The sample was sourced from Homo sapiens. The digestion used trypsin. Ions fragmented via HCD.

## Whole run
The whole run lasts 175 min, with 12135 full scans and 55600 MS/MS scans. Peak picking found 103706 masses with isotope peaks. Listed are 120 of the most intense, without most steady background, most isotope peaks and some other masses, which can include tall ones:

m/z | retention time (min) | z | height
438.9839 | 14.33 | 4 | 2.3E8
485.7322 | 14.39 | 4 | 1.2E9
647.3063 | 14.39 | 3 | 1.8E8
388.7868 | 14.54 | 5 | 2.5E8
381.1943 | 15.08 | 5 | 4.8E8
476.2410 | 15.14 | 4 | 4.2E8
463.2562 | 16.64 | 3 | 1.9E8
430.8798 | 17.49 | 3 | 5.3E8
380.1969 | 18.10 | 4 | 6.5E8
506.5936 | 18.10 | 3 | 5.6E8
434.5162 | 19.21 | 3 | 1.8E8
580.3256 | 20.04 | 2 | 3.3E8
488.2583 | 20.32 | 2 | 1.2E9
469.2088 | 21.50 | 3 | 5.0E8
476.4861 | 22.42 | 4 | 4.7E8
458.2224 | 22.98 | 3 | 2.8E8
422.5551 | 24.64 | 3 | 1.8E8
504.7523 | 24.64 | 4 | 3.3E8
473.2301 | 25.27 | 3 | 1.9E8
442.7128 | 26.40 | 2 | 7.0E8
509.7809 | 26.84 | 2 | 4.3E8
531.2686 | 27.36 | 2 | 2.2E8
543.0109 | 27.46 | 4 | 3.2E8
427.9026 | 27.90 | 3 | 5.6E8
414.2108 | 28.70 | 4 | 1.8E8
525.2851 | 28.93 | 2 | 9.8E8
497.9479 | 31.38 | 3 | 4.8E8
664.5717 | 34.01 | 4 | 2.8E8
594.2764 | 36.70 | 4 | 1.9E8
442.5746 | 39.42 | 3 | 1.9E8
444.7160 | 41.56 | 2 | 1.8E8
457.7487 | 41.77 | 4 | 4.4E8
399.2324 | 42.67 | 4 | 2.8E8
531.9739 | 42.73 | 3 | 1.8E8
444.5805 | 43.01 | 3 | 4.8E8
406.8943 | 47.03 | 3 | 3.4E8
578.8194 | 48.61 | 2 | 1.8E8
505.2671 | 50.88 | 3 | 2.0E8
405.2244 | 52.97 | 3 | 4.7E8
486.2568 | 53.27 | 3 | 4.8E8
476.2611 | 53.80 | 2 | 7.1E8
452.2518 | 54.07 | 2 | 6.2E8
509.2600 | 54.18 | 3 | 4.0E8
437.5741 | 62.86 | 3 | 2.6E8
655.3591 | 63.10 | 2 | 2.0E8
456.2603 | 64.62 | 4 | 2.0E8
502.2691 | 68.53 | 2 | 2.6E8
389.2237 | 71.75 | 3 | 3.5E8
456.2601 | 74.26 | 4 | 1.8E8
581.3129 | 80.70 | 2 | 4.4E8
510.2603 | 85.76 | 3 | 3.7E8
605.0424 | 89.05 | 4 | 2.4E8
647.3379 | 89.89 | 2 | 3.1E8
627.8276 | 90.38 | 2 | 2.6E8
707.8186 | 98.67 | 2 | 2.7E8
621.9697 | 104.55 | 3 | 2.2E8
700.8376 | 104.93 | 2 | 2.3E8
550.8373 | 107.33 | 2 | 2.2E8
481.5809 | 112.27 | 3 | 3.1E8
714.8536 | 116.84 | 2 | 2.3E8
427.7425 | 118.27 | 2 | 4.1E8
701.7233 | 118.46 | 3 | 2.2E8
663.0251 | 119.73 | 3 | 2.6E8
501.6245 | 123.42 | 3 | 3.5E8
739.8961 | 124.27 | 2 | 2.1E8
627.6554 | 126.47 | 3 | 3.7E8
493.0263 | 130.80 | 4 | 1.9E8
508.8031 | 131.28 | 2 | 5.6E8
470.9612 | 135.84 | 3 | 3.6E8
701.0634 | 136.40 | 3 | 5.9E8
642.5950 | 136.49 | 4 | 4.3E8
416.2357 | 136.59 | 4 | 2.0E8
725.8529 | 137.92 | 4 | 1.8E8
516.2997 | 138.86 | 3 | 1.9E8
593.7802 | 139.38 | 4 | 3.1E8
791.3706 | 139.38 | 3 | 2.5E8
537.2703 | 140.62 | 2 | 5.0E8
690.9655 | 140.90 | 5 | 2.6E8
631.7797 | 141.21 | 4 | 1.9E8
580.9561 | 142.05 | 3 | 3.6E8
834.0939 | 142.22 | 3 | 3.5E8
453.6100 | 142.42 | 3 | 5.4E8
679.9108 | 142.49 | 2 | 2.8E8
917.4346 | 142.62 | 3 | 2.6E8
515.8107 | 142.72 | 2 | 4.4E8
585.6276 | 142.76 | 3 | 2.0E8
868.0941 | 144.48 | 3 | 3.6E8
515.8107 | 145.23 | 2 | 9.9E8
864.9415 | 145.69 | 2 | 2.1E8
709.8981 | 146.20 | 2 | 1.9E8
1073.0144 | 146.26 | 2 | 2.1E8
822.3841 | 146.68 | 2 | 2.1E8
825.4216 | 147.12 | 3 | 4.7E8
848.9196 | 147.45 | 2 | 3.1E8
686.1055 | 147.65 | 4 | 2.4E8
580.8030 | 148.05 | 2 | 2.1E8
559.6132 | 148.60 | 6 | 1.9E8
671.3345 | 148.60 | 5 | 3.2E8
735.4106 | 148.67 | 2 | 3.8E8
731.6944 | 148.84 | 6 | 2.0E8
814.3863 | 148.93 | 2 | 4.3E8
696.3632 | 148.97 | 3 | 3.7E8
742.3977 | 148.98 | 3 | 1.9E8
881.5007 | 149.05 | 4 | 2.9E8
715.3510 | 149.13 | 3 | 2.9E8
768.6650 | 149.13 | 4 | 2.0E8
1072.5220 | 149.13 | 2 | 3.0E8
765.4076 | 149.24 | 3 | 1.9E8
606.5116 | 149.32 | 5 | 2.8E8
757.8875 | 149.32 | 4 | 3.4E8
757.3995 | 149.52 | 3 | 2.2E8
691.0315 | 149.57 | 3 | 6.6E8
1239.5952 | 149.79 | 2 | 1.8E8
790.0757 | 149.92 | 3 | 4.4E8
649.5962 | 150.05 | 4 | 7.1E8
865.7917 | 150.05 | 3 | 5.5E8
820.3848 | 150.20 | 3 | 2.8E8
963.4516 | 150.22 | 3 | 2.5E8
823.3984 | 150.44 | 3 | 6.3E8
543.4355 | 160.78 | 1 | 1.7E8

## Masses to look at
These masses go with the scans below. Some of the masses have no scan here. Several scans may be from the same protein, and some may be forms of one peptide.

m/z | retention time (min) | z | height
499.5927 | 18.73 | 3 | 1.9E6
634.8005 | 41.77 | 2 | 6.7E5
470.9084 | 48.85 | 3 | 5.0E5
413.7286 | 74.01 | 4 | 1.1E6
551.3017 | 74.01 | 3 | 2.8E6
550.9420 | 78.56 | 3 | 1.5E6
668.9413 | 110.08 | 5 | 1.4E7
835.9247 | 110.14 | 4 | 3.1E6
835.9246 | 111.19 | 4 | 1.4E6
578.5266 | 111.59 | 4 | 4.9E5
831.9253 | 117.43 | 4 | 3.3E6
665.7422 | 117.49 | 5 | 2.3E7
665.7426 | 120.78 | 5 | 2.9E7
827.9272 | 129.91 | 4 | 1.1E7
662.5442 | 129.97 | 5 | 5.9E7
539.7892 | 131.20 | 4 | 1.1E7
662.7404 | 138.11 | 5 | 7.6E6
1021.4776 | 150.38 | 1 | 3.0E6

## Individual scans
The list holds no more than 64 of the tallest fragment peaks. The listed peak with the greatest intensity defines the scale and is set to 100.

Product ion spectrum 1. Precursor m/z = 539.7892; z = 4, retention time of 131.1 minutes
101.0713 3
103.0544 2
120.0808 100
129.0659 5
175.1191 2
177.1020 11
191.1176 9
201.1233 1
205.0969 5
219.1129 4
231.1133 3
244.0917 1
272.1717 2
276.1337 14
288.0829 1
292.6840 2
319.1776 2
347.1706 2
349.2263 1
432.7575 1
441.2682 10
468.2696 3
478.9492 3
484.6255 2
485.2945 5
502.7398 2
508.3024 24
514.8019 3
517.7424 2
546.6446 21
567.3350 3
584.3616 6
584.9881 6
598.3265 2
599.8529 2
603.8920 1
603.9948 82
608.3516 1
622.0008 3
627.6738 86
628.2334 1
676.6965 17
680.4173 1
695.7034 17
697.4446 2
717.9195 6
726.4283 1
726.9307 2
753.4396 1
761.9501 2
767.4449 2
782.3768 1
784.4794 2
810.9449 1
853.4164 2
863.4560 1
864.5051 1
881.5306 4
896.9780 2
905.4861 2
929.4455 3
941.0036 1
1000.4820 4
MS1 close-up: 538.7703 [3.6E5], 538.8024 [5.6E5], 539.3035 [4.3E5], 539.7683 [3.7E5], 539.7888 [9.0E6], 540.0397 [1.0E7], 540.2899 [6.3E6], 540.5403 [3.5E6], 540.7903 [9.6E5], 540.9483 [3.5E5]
Peak assignments:
mz,ion
175.12,y1+
272.17,y2+
485.29,y4+
584.36,y5+
292.68,y5++
697.44,y6+
349.23,y6++
784.48,y7+
881.53,y8+
441.27,y8++
514.80,y9++
599.85,y11++
726.43,y13++
484.63,y13+++
761.95,y14++
508.30,y14+++
546.64,y15+++
584.99,y16+++
905.49,y17++
603.99,y17+++
941.00,y18++
627.67,y18+++
676.70,y19+++
695.70,y20+++
129.07,b2+
276.13,b3+
347.17,b4+
468.27,y4-NH3+
567.34,y5-NH3+
680.42,y6-NH3+
767.44,y7-NH3+
864.51,y8-NH3+
432.76,y8-NH3++
717.92,y13-NH3++
753.44,y14-NH3++
810.94,y15-NH3++
896.98,y17-NH3++
101.07,a2+
319.18,a4+
177.10,GF-CO internal
191.12,FA-CO internal
201.12,SI internal
205.10,GF internal
219.11,FA internal
244.09,AGD internal
288.08,GDD internal
120.08,F immonium
726.93,y13++ isotope
Best candidate: AGFAGDDAPRAVFPSIVGRPR 0.99
From: Actin, cytoplasmic 2 (ACTG1, P63261) (or a close relative)

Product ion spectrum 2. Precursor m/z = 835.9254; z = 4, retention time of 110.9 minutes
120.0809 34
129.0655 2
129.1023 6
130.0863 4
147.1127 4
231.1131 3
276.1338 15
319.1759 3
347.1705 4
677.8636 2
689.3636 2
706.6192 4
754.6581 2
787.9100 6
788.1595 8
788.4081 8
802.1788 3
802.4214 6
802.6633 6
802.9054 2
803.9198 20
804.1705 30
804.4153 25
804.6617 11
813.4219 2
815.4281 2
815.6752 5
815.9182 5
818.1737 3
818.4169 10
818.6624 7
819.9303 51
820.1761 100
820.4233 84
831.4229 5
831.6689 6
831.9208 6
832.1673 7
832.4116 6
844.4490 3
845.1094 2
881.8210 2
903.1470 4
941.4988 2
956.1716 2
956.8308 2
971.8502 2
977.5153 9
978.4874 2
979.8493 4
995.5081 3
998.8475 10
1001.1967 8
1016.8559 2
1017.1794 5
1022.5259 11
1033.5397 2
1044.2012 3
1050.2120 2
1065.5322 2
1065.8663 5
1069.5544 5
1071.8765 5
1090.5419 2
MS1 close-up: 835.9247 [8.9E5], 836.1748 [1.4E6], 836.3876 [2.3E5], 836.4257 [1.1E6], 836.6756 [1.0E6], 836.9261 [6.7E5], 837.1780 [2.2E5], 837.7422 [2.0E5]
Relative to scan 1, this peptide measures about 1184.54 Da heavier. Recurring here: scan 1's b2+, b3+ and b4+. Shifted by that mass, divided by the ion's charge: that scan's y6++ to 941.50 (y17++ here), y8++ to 1033.54 (y19++ here), y14+++ to 903.15 (y25+++ here), y16+++ to 979.85 (y27+++ here), y17+++ to 998.85 (y28+++ here).
Peak assignments:
mz,ion
147.11,y1+
941.50,y17++
1033.54,y19++
689.36,y19+++
903.15,y25+++
979.85,y27+++
998.85,y28+++
1022.53,y29+++
1090.54,y31+++
129.07,b2+
276.13,b3+
347.17,b4+
1069.55,b21++
1065.53,b31+++
129.10,y1-H2O+
130.09,y1-NH3+
319.18,a4+
819.93,prec-CH4SO++++
831.42,prec-H2O++++
831.67,prec-NH3++++
120.08,F immonium
820.18,prec-CH4SO++++ isotope
820.42,prec-CH4SO++++ 2nd isotope
831.92,prec-NH3++++ isotope
832.17,prec-NH3++++ 2nd isotope
832.41,prec-NH3++++ 3rd isotope
1065.87,b31+++ isotope
Best candidate: AGFAGDDAPRAVFPSIVGRPRHQGVM[Oxidation]VGM[Oxidation]GQK 0.90
From: Actin, cytoplasmic 2 (ACTG1, P63261) (or a close relative)

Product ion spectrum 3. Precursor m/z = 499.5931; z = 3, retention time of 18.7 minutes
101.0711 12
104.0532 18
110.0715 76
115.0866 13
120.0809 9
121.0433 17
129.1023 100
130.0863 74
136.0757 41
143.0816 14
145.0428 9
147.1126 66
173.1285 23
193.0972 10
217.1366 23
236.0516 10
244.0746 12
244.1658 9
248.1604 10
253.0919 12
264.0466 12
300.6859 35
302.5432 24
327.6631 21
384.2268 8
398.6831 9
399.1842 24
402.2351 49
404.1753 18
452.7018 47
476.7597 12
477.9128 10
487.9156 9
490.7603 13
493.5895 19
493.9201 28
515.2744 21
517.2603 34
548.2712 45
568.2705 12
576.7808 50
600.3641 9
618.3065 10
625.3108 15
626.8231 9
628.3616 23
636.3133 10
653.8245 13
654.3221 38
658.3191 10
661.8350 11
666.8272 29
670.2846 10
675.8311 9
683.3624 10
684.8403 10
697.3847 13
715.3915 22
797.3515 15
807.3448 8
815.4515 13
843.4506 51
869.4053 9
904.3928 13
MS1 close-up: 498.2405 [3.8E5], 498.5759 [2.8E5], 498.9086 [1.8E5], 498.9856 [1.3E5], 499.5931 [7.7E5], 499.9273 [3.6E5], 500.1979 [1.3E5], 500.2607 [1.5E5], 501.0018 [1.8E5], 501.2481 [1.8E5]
Peak assignments:
mz,ion
147.11,y1+
248.16,y2+
402.24,y4+
517.26,y5+
654.32,y6+
327.66,y6++
869.41,y8+
626.82,y11++
683.36,y12++
515.27,b4+
628.36,b5+
715.39,b6+
843.45,b7+
490.76,b8++
548.27,b9++
576.78,b10++
625.31,b11++
675.83,b12++
129.10,y1-H2O+
130.09,y1-NH3+
384.23,y4-H2O+
636.31,y6-H2O+
618.31,y11-NH3++
697.38,b6-H2O+
568.27,b10-NH3++
666.83,b12-H2O++
217.14,a2+
600.36,a5+
815.45,a7+
493.59,prec-H2O+++
493.92,prec-NH3+++
253.09,HD internal
101.07,Q immonium
104.05,M immonium
110.07,H immonium
Best candidate: MIRNISQHDGPTK 0.99
From: Kinesin-associated protein 3 (KIFAP3, Q92845)

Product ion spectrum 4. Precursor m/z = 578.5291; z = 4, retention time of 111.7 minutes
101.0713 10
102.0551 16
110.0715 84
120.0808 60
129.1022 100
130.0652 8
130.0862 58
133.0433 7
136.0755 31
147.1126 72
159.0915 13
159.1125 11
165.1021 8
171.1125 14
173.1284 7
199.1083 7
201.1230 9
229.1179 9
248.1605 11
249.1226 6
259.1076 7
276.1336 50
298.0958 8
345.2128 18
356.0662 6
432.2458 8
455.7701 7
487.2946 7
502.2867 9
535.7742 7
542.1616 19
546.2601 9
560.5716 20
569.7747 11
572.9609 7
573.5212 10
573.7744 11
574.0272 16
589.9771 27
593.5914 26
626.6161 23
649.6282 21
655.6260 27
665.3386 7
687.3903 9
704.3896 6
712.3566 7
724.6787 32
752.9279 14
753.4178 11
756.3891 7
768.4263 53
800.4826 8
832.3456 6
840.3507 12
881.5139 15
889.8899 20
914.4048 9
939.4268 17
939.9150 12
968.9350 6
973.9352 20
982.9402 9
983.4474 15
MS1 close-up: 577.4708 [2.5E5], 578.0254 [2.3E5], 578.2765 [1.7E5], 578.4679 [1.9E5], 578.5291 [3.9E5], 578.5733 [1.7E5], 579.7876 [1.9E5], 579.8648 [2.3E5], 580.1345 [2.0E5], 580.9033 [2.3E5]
Peak assignments:
mz,ion
147.11,y1+
248.16,y2+
345.21,y3+
432.25,y4+
589.98,y14+++
724.68,y17+++
298.10,b2+
542.16,b4+
840.35,b12++
560.57,b12+++
889.89,b13++
593.59,b13+++
939.43,b14++
626.62,b14+++
982.94,b15++
655.63,b15+++
129.10,y1-H2O+
130.09,y1-NH3+
973.94,b15-H2O++
573.52,prec-H2O++++
573.77,prec-NH3++++
171.11,PT-CO internal
199.11,PT internal
201.12,DI-CO internal
229.12,DI internal
102.06,E immonium
110.07,H immonium
120.08,F immonium
133.04,C(cam) immonium
574.03,prec-NH3++++ isotope
983.45,b15++ isotope
Best candidate: HC[Carbamidomethyl]EDIERRFC[Carbamidomethyl]FEVVSPTK with an M+2 precursor 0.99
From: Arf-GAP with coiled-coil, ANK repeat and PH domain-containing protein 2 (ACAP2, Q15057)

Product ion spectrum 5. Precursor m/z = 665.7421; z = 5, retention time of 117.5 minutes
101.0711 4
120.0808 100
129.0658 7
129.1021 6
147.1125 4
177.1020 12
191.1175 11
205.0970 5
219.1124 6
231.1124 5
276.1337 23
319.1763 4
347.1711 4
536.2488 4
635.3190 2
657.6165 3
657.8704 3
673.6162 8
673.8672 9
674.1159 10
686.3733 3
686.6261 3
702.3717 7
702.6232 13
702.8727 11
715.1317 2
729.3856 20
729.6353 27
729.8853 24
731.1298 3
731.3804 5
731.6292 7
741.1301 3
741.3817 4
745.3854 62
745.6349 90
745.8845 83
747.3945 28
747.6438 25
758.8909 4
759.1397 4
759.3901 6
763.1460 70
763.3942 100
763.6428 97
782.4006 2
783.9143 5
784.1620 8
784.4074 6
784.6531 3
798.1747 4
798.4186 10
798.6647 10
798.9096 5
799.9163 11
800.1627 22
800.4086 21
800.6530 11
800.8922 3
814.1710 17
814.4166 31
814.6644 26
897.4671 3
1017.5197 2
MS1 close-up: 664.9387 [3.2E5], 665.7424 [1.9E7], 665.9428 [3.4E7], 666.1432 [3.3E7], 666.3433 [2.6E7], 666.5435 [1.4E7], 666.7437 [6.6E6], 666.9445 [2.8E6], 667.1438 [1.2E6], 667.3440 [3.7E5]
Compared with scan 2, the neutral mass is about 16.00 Da lighter. Shared peaks include scan 2's b2+, b3+, b4+ and y1+.
Peak assignments:
mz,ion
147.11,y1+
536.25,y5+
635.32,y6+
798.91,y14++
129.07,b2+
276.13,b3+
347.17,b4+
897.47,b26+++
1017.52,b30+++
129.10,y1-H2O+
101.07,a2+
319.18,a4+
120.08,F immonium
Best candidate: AGFAGDDAPRAVFPSIVGRPRHQGVMVGM[Oxidation]GQK 0.85 / another sequence or form 0.15
From: Actin, cytoplasmic 2 (ACTG1, P63261) (or a close relative)

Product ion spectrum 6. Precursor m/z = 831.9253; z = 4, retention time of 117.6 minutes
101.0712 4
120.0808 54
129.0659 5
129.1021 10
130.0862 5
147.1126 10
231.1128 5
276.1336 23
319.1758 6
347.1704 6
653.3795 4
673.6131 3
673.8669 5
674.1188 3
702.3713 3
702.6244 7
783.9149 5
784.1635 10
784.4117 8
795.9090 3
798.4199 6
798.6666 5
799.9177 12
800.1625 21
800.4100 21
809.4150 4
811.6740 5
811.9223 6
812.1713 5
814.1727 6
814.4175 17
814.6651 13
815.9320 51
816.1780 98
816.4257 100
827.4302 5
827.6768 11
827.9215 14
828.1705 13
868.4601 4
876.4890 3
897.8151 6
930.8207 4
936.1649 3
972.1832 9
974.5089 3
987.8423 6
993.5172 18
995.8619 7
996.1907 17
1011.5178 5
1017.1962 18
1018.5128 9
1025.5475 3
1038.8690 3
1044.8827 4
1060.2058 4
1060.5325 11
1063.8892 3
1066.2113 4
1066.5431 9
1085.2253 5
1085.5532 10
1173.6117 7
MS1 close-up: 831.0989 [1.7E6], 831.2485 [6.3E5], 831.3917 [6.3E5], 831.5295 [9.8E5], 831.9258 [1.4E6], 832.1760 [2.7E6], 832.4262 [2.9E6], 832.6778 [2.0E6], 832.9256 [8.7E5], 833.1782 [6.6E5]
The same neutral mass as scan 5, in a different charge state and at about the same time. A modification may sit on another residue here, which would move the fragments between the two sites. Recurring here: scan 5's b2+, b3+, b4+ and y1+.
Peak assignments:
mz,ion
147.11,y1+
827.43,y15++
1025.55,y19++
897.82,y25+++
936.16,y26+++
974.51,y27+++
993.52,y28+++
1017.20,y29+++
1066.21,y30+++
799.92,y30++++
1085.23,y31+++
814.17,y31++++
129.07,b2+
276.13,b3+
347.17,b4+
1060.21,b31+++
129.10,y1-H2O+
130.09,y1-NH3+
868.46,y16-NH3++
827.92,b17-NH3++
101.07,a2+
319.18,a4+
815.93,prec-CH4SO++++
827.68,prec-NH3++++
120.08,F immonium
800.16,y30++++ isotope
800.41,y30++++ 2nd isotope
814.42,y31++++ isotope
814.67,y31++++ 2nd isotope
816.18,prec-CH4SO++++ isotope
816.43,prec-CH4SO++++ 2nd isotope
1060.53,b31+++ isotope
1066.54,y30+++ isotope
1085.55,y31+++ isotope
Best candidate: AGFAGDDAPRAVFPSIVGRPRHQGVM[Oxidation]VGMGQK 0.60 / AGFAGDDAPRAVFPSIVGRPRHQGVMVGM[Oxidation]GQK 0.30
The doubt is over which residue is modified.
From: Actin, cytoplasmic 2 (ACTG1, P63261) (or a close relative)

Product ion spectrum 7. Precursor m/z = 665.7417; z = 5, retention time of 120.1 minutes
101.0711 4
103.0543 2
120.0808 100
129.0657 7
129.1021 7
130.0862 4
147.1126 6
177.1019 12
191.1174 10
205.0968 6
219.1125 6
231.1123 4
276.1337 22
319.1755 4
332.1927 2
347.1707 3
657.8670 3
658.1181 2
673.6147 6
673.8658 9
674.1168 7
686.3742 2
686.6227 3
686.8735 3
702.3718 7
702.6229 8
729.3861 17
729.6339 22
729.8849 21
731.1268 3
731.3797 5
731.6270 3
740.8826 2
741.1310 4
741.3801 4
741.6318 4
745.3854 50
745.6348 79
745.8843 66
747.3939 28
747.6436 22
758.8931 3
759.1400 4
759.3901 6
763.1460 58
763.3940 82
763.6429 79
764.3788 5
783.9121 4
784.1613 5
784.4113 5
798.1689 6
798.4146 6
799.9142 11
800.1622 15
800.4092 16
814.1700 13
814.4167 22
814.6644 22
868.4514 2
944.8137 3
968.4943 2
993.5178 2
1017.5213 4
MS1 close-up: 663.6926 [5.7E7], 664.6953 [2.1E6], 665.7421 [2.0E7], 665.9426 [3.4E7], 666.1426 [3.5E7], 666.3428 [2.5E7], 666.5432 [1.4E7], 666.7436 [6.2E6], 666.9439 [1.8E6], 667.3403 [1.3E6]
Peak assignments:
mz,ion
147.11,y1+
332.19,y3+
993.52,y28+++
129.07,b2+
276.13,b3+
347.17,b4+
129.10,y1-H2O+
130.09,y1-NH3+
868.45,y16-NH3++
968.49,y18-NH3++
101.07,a2+
319.18,a4+
120.08,F immonium
Best candidate: AGFAGDDAPRAVFPSIVGRPRHQGVM[Oxidation]VGMGQK 0.40 / AGFAGDDAPRAVFPSIVGRPRHQGVMVGM[Oxidation]GQK 0.15 / another sequence or form 0.45
The doubt is over which residue is modified.
From: Actin, cytoplasmic 2 (ACTG1, P63261) (or a close relative), if the peptide is right

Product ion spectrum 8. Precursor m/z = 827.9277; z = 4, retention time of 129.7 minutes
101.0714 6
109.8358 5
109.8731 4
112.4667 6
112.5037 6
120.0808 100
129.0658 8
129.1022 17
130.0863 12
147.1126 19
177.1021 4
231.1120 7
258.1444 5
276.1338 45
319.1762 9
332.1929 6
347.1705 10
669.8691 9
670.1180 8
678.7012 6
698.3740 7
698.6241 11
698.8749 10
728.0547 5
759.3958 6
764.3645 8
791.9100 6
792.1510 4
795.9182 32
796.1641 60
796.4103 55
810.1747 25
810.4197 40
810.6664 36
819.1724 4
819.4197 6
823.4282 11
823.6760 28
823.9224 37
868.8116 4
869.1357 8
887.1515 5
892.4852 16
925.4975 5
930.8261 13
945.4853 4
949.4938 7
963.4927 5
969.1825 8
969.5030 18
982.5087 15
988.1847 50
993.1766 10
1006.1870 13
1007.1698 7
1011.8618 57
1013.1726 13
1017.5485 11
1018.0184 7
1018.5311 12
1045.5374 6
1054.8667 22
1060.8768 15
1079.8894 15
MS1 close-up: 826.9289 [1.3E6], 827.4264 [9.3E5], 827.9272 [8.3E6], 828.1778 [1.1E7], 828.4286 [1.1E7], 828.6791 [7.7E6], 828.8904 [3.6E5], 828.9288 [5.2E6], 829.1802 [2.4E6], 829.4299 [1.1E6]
Against scan 5, this peptide measures about 15.99 Da lighter. Recurring here: scan 5's b2+, b3+, b4+ and y1+.
Peak assignments:
mz,ion
147.11,y1+
332.19,y3+
819.42,y15++
925.50,y17++
1017.55,y19++
678.70,y19+++
868.81,y24+++
892.49,y25+++
930.83,y26+++
969.18,y27+++
988.18,y28+++
1011.86,y29+++
1060.88,y30+++
795.92,y30++++
1079.89,y31+++
129.07,b2+
276.13,b3+
347.17,b4+
949.49,b28+++
993.18,b29+++
1054.87,b31+++
129.10,y1-H2O+
130.09,y1-NH3+
258.14,y2-NH3+
982.51,b20-H2O++
101.07,a2+
319.18,a4+
823.43,prec-H2O++++
823.68,prec-NH3++++
120.08,F immonium
796.16,y30++++ isotope
796.41,y30++++ 2nd isotope
823.92,prec-NH3++++ isotope
Best candidate: AGFAGDDAPRAVFPSIVGRPRHQGVMVGMGQK 0.90
From: Actin, cytoplasmic 2 (ACTG1, P63261) (or a close relative)

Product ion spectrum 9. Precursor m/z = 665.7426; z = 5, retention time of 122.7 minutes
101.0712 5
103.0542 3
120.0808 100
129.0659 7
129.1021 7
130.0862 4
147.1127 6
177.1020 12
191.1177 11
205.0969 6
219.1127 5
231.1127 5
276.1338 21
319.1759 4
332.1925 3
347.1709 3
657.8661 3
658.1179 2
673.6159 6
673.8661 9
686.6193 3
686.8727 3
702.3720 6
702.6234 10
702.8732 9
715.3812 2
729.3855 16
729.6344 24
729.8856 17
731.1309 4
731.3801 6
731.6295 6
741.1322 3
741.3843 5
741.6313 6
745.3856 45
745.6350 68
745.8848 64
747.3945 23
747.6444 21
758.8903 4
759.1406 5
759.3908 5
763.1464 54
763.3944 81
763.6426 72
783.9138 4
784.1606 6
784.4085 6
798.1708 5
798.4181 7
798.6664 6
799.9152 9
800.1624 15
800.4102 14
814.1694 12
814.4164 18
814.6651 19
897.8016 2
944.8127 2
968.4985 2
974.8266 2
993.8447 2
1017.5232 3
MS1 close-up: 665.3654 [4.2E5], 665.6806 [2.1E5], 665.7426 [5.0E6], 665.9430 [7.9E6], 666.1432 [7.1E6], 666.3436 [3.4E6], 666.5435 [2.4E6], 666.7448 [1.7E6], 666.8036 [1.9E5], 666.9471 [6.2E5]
Peak assignments:
mz,ion
147.11,y1+
332.19,y3+
129.07,b2+
276.13,b3+
347.17,b4+
129.10,y1-H2O+
130.09,y1-NH3+
968.50,y18-NH3++
101.07,a2+
319.18,a4+
120.08,F immonium
Best candidate: AGFAGDDAPRAVFPSIVGRPRHQGVM[Oxidation]VGMGQK 0.40 / AGFAGDDAPRAVFPSIVGRPRHQGVMVGM[Oxidation]GQK 0.20 / another sequence or form 0.40
The doubt is over which residue is modified.
From: Actin, cytoplasmic 2 (ACTG1, P63261) (or a close relative), if the peptide is right

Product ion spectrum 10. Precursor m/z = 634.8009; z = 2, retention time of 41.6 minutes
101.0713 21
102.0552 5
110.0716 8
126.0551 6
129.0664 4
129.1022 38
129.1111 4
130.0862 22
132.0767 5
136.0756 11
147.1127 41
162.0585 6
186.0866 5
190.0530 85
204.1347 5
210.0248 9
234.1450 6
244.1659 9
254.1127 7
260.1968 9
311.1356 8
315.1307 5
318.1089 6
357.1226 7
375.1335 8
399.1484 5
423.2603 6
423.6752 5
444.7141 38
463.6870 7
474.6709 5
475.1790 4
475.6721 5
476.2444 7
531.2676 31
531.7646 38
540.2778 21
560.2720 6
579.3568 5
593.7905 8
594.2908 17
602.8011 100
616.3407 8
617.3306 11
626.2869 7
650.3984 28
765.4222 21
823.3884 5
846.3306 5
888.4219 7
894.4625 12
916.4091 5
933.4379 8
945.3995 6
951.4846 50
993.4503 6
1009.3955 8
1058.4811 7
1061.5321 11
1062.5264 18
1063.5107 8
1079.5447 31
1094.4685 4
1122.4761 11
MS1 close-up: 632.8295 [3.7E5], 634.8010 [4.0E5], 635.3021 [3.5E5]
Peak assignments:
mz,ion
147.11,y1+
260.20,y2+
423.26,y3+
579.36,y4+
650.40,y5+
765.42,y6+
894.46,y7+
951.48,y8+
476.24,y8++
1079.54,y9+
540.28,y9++
190.05,b1+
318.11,b2+
375.13,b3+
846.33,b7+
423.68,b7++
1009.40,b8+
1122.48,b9+
129.10,y1-H2O+
130.09,y1-NH3+
1061.53,y9-H2O+
1062.53,y9-NH3+
531.27,y9-H2O++
531.76,y9-NH3++
254.11,b2-CH4SO+
311.14,b3-CH4SO+
357.12,b3-H2O+
945.40,b8-CH4SO+
1058.48,b9-CH4SO+
162.06,a1+
602.80,prec-CH4SO++
626.29,prec-NH3++
186.09,QG internal
315.13,QGE internal
101.07,Q immonium
102.06,E immonium
136.08,Y immonium
Best candidate: [Acetyl]-M[Oxidation]QGEDARYLK 0.99
From: Kinesin-associated protein 3 (KIFAP3, Q92845)

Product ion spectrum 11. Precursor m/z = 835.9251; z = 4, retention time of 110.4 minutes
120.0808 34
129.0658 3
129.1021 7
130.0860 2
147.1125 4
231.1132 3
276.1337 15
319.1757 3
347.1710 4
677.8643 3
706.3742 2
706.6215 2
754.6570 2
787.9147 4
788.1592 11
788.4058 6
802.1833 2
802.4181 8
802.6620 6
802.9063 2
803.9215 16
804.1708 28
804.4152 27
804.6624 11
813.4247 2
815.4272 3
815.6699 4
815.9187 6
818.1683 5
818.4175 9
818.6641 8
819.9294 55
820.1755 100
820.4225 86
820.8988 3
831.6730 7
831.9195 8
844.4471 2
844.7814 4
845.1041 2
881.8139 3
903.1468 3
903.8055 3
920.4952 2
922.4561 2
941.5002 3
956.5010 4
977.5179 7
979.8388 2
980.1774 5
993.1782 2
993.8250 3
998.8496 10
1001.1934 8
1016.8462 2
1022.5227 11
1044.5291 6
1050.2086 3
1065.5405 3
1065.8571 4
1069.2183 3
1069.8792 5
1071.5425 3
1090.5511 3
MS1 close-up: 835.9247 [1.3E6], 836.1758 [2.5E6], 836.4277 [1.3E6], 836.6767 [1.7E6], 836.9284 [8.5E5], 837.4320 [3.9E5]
The same precursor as scan 2. Shared peaks include scan 2's b4+, y1+, y17++, y25+++, y27+++, y28+++, y29+++ and y31+++.
Peak assignments:
mz,ion
147.11,y1+
941.50,y17++
903.15,y25+++
979.84,y27+++
998.85,y28+++
1022.52,y29+++
1071.54,y30+++
1090.55,y31+++
818.17,y31++++
129.07,b2+
276.13,b3+
347.17,b4+
129.10,y1-H2O+
130.09,y1-NH3+
319.18,a4+
819.93,prec-CH4SO++++
831.67,prec-NH3++++
120.08,F immonium
818.42,y31++++ isotope
818.66,y31++++ 2nd isotope
820.18,prec-CH4SO++++ isotope
820.42,prec-CH4SO++++ 2nd isotope
831.92,prec-NH3++++ isotope
980.18,y27+++ isotope
Best candidate: AGFAGDDAPRAVFPSIVGRPRHQGVM[Oxidation]VGM[Oxidation]GQK 0.90
From: Actin, cytoplasmic 2 (ACTG1, P63261) (or a close relative)

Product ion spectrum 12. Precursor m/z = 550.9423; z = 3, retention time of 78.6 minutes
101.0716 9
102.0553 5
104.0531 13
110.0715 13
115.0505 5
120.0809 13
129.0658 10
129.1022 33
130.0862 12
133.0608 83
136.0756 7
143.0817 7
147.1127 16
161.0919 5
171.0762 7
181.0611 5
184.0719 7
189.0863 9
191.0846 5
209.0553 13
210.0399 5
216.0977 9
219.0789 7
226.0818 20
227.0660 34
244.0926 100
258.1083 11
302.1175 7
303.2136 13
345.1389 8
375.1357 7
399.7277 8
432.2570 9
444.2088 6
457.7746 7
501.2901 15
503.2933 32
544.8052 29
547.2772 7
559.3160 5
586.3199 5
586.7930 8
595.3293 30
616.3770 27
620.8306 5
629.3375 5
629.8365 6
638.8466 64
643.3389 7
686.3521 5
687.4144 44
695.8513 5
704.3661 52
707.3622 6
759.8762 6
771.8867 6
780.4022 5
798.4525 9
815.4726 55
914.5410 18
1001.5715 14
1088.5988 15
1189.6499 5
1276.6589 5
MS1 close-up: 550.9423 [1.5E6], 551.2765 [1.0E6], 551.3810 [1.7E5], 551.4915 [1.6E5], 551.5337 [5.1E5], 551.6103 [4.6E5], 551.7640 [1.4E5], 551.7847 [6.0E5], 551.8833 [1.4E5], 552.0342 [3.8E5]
Peak assignments:
mz,ion
147.11,y1+
303.21,y2+
432.26,y3+
503.29,y4+
616.38,y5+
687.41,y6+
815.47,y7+
914.54,y8+
457.77,y8++
1001.57,y9+
501.29,y9++
1088.60,y10+
544.81,y10++
1189.65,y11+
595.33,y11++
638.85,y12++
704.37,y13++
244.09,b2+
375.14,b3+
129.10,y1-H2O+
130.09,y1-NH3+
798.45,y7-NH3+
399.73,y7-NH3++
586.32,y11-H2O++
629.84,y12-H2O++
695.85,y13-NH3++
759.88,y14-NH3++
226.08,b2-H2O+
227.07,b2-NH3+
216.10,a2+
161.09,ST-CO internal
171.08,ST-H2O internal
189.09,ST internal
191.08,MS-CO internal
219.08,MS internal
101.07,Q immonium
102.06,E immonium
104.05,M immonium
Best candidate: DQMSTSSVQALAERK 0.99
From: Syntaxin-6 (STX6, O43752)

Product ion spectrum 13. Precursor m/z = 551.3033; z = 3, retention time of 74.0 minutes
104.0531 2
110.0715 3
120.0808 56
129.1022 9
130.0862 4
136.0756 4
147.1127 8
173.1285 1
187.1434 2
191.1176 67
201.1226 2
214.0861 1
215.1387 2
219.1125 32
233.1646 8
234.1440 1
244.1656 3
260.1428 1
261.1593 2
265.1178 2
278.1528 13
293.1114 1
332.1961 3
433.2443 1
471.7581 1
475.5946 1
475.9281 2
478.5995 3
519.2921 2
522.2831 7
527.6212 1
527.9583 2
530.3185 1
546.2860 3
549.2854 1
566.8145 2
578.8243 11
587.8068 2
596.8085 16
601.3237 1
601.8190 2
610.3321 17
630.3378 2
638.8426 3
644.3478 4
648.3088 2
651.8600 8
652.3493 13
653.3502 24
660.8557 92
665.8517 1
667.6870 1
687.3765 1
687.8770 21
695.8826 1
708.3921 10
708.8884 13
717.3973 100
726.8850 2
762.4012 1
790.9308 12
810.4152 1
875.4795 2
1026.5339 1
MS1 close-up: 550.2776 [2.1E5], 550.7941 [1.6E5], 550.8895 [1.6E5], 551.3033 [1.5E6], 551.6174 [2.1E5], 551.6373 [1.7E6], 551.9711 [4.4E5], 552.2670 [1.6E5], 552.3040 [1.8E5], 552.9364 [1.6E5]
Peak assignments:
mz,ion
147.11,y1+
278.15,y2+
549.29,y4+
875.48,y7+
566.81,y9++
610.33,y10++
660.86,y11++
717.40,y12++
478.60,y12+++
790.93,y13++
527.62,y13+++
219.11,b2+
332.20,b3+
433.24,b4+
687.88,b12++
129.10,y1-H2O+
130.09,y1-NH3+
260.14,y2-H2O+
630.34,y5-H2O+
601.32,y10-H2O++
601.82,y10-NH3++
708.39,y12-H2O++
708.89,y12-NH3++
191.12,a2+
187.14,IT-CO internal
215.14,IT internal
233.16,FI-CO internal
261.16,FI internal
104.05,M immonium
120.08,F immonium
527.96,y13+++ isotope
Best candidate: AFITSTRQVVRDMK 0.99
From: Syntaxin-6 (STX6, O43752)

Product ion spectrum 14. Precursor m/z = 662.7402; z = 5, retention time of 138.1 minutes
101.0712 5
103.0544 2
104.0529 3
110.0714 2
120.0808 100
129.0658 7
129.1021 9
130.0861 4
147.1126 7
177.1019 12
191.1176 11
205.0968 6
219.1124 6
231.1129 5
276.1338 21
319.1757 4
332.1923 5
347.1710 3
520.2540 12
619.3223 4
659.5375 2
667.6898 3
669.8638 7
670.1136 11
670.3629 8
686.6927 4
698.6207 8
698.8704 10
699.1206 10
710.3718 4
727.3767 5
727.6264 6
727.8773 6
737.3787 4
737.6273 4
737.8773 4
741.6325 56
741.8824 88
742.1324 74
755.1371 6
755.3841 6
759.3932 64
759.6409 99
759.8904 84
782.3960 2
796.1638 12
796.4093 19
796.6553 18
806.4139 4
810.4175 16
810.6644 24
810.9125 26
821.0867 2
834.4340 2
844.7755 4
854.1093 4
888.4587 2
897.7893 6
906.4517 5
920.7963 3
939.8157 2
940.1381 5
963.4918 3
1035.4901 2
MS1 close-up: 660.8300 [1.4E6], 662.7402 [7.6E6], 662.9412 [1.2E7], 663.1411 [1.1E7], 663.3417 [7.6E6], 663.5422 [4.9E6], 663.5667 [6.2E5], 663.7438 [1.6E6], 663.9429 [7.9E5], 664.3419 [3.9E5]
Compared with scan 8, the neutral mass is about 0.98 Da heavier. Shared peaks include scan 8's b2+, b3+, b4+, y1+ and y3+.
Peak assignments:
mz,ion
147.11,y1+
332.19,y3+
520.25,y5+
619.32,y6+
906.45,y9+
1035.49,y10+
129.07,b2+
276.13,b3+
347.17,b4+
821.09,b24+++
854.11,b25+++
897.79,b26+++
129.10,y1-H2O+
130.09,y1-NH3+
101.07,a2+
319.18,a4+
104.05,M immonium
110.07,H immonium
120.08,F immonium
Best candidate: AGFAGDDAPRAVFPSIVGRPRHQ[Deamidated]GVMVGMGQK 0.75 / AGFAGDDAPRAVFPSIVGRPRHQGVMVGMGQK with an M+1 precursor 0.05 / another sequence or form 0.20
A deamidated peptide is hard to tell from a heavier isotope of the unmodified one.
From: Actin, cytoplasmic 2 (ACTG1, P63261) (or a close relative)

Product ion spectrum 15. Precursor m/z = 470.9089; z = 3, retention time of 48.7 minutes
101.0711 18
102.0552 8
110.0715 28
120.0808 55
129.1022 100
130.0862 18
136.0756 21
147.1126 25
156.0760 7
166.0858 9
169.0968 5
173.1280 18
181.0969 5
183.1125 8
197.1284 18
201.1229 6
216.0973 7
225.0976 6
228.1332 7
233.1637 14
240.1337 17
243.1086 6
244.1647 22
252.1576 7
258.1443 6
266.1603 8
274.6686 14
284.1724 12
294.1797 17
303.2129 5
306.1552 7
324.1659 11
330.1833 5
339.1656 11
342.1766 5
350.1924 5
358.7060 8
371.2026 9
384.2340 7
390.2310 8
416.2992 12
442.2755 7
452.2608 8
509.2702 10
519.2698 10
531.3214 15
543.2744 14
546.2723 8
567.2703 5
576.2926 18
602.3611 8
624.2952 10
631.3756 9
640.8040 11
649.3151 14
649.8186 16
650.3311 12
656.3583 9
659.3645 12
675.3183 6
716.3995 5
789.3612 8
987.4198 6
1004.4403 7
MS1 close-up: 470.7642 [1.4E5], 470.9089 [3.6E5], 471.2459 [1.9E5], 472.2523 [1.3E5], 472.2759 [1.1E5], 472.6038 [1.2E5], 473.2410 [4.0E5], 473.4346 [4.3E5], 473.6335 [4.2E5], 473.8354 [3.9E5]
Peak assignments:
mz,ion
166.09,y1+
294.18,y2+
509.27,y4+
624.30,y5+
649.32,y10++
228.13,b2+
384.23,b3+
659.36,b5+
330.18,b5++
640.80,y10-NH3++
546.27,NRFQ internal
101.07,Q immonium
120.08,F immonium
649.82,y10++ isotope
Best candidate: LNRFQQDSQKF 0.99
From: Arf-GAP with coiled-coil, ANK repeat and PH domain-containing protein 2 (ACAP2, Q15057)

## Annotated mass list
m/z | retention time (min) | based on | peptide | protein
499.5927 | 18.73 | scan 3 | MIRNISQHDGPTK | KIFAP3
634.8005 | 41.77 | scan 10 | [Acetyl]-M[Oxidation]QGEDARYLK | KIFAP3
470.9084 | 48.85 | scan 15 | LNRFQQDSQKF | ACAP2
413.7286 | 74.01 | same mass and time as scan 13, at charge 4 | AFITSTRQVVRDMK | STX6
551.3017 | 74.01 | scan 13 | AFITSTRQVVRDMK | STX6
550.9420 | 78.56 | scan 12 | DQMSTSSVQALAERK | STX6
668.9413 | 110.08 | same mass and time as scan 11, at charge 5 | AGFAGDDAPRAVFPSIVGRPRHQGVM[Oxidation]VGM[Oxidation]GQK | ACTG1 (or a close relative)
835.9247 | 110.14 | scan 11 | AGFAGDDAPRAVFPSIVGRPRHQGVM[Oxidation]VGM[Oxidation]GQK | ACTG1 (or a close relative)
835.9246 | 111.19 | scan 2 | AGFAGDDAPRAVFPSIVGRPRHQGVM[Oxidation]VGM[Oxidation]GQK | ACTG1 (or a close relative)
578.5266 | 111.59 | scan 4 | HC[Carbamidomethyl]EDIERRFC[Carbamidomethyl]FEVVSPTK with an M+2 precursor | ACAP2
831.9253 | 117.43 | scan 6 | AGFAGDDAPRAVFPSIVGRPRHQGVM[Oxidation]VGMGQK (site uncertain) | ACTG1 (or a close relative)
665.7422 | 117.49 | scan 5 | AGFAGDDAPRAVFPSIVGRPRHQGVMVGM[Oxidation]GQK | ACTG1 (or a close relative)
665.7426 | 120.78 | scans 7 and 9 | AGFAGDDAPRAVFPSIVGRPRHQGVM[Oxidation]VGMGQK (only a guess) | ACTG1 (or a close relative), if the peptide is right
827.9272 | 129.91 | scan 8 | AGFAGDDAPRAVFPSIVGRPRHQGVMVGMGQK | ACTG1 (or a close relative)
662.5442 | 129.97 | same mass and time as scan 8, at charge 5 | AGFAGDDAPRAVFPSIVGRPRHQGVMVGMGQK | ACTG1 (or a close relative)
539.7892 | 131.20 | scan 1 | AGFAGDDAPRAVFPSIVGRPR | ACTG1 (or a close relative)
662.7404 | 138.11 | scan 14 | AGFAGDDAPRAVFPSIVGRPRHQ[Deamidated]GVMVGMGQK (uncertain) | ACTG1 (or a close relative)
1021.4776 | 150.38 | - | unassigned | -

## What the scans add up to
- Scans 1, 2, 5, 6, 8, 11 and 14: 2 peptides of Actin, cytoplasmic 2 (ACTG1, P63261). These scans cover residues 19-50 of its 375 residues. Each could also come from a close relative. Scans 7 and 9 may belong here too.
- Scans 3 and 10: 2 peptides of Kinesin-associated protein 3 (KIFAP3, Q92845). These scans cover residues 1-10 and 486-498 of its 792 residues.
- Scans 4 and 15: 2 peptides of Arf-GAP with coiled-coil, ANK repeat and PH domain-containing protein 2 (ACAP2, Q15057). These scans cover residues 320-337 and 768-778 of its 778 residues.
- Scans 12 and 13: 2 peptides of Syntaxin-6 (STX6, O43752). These scans cover residues 90-118 of its 255 residues.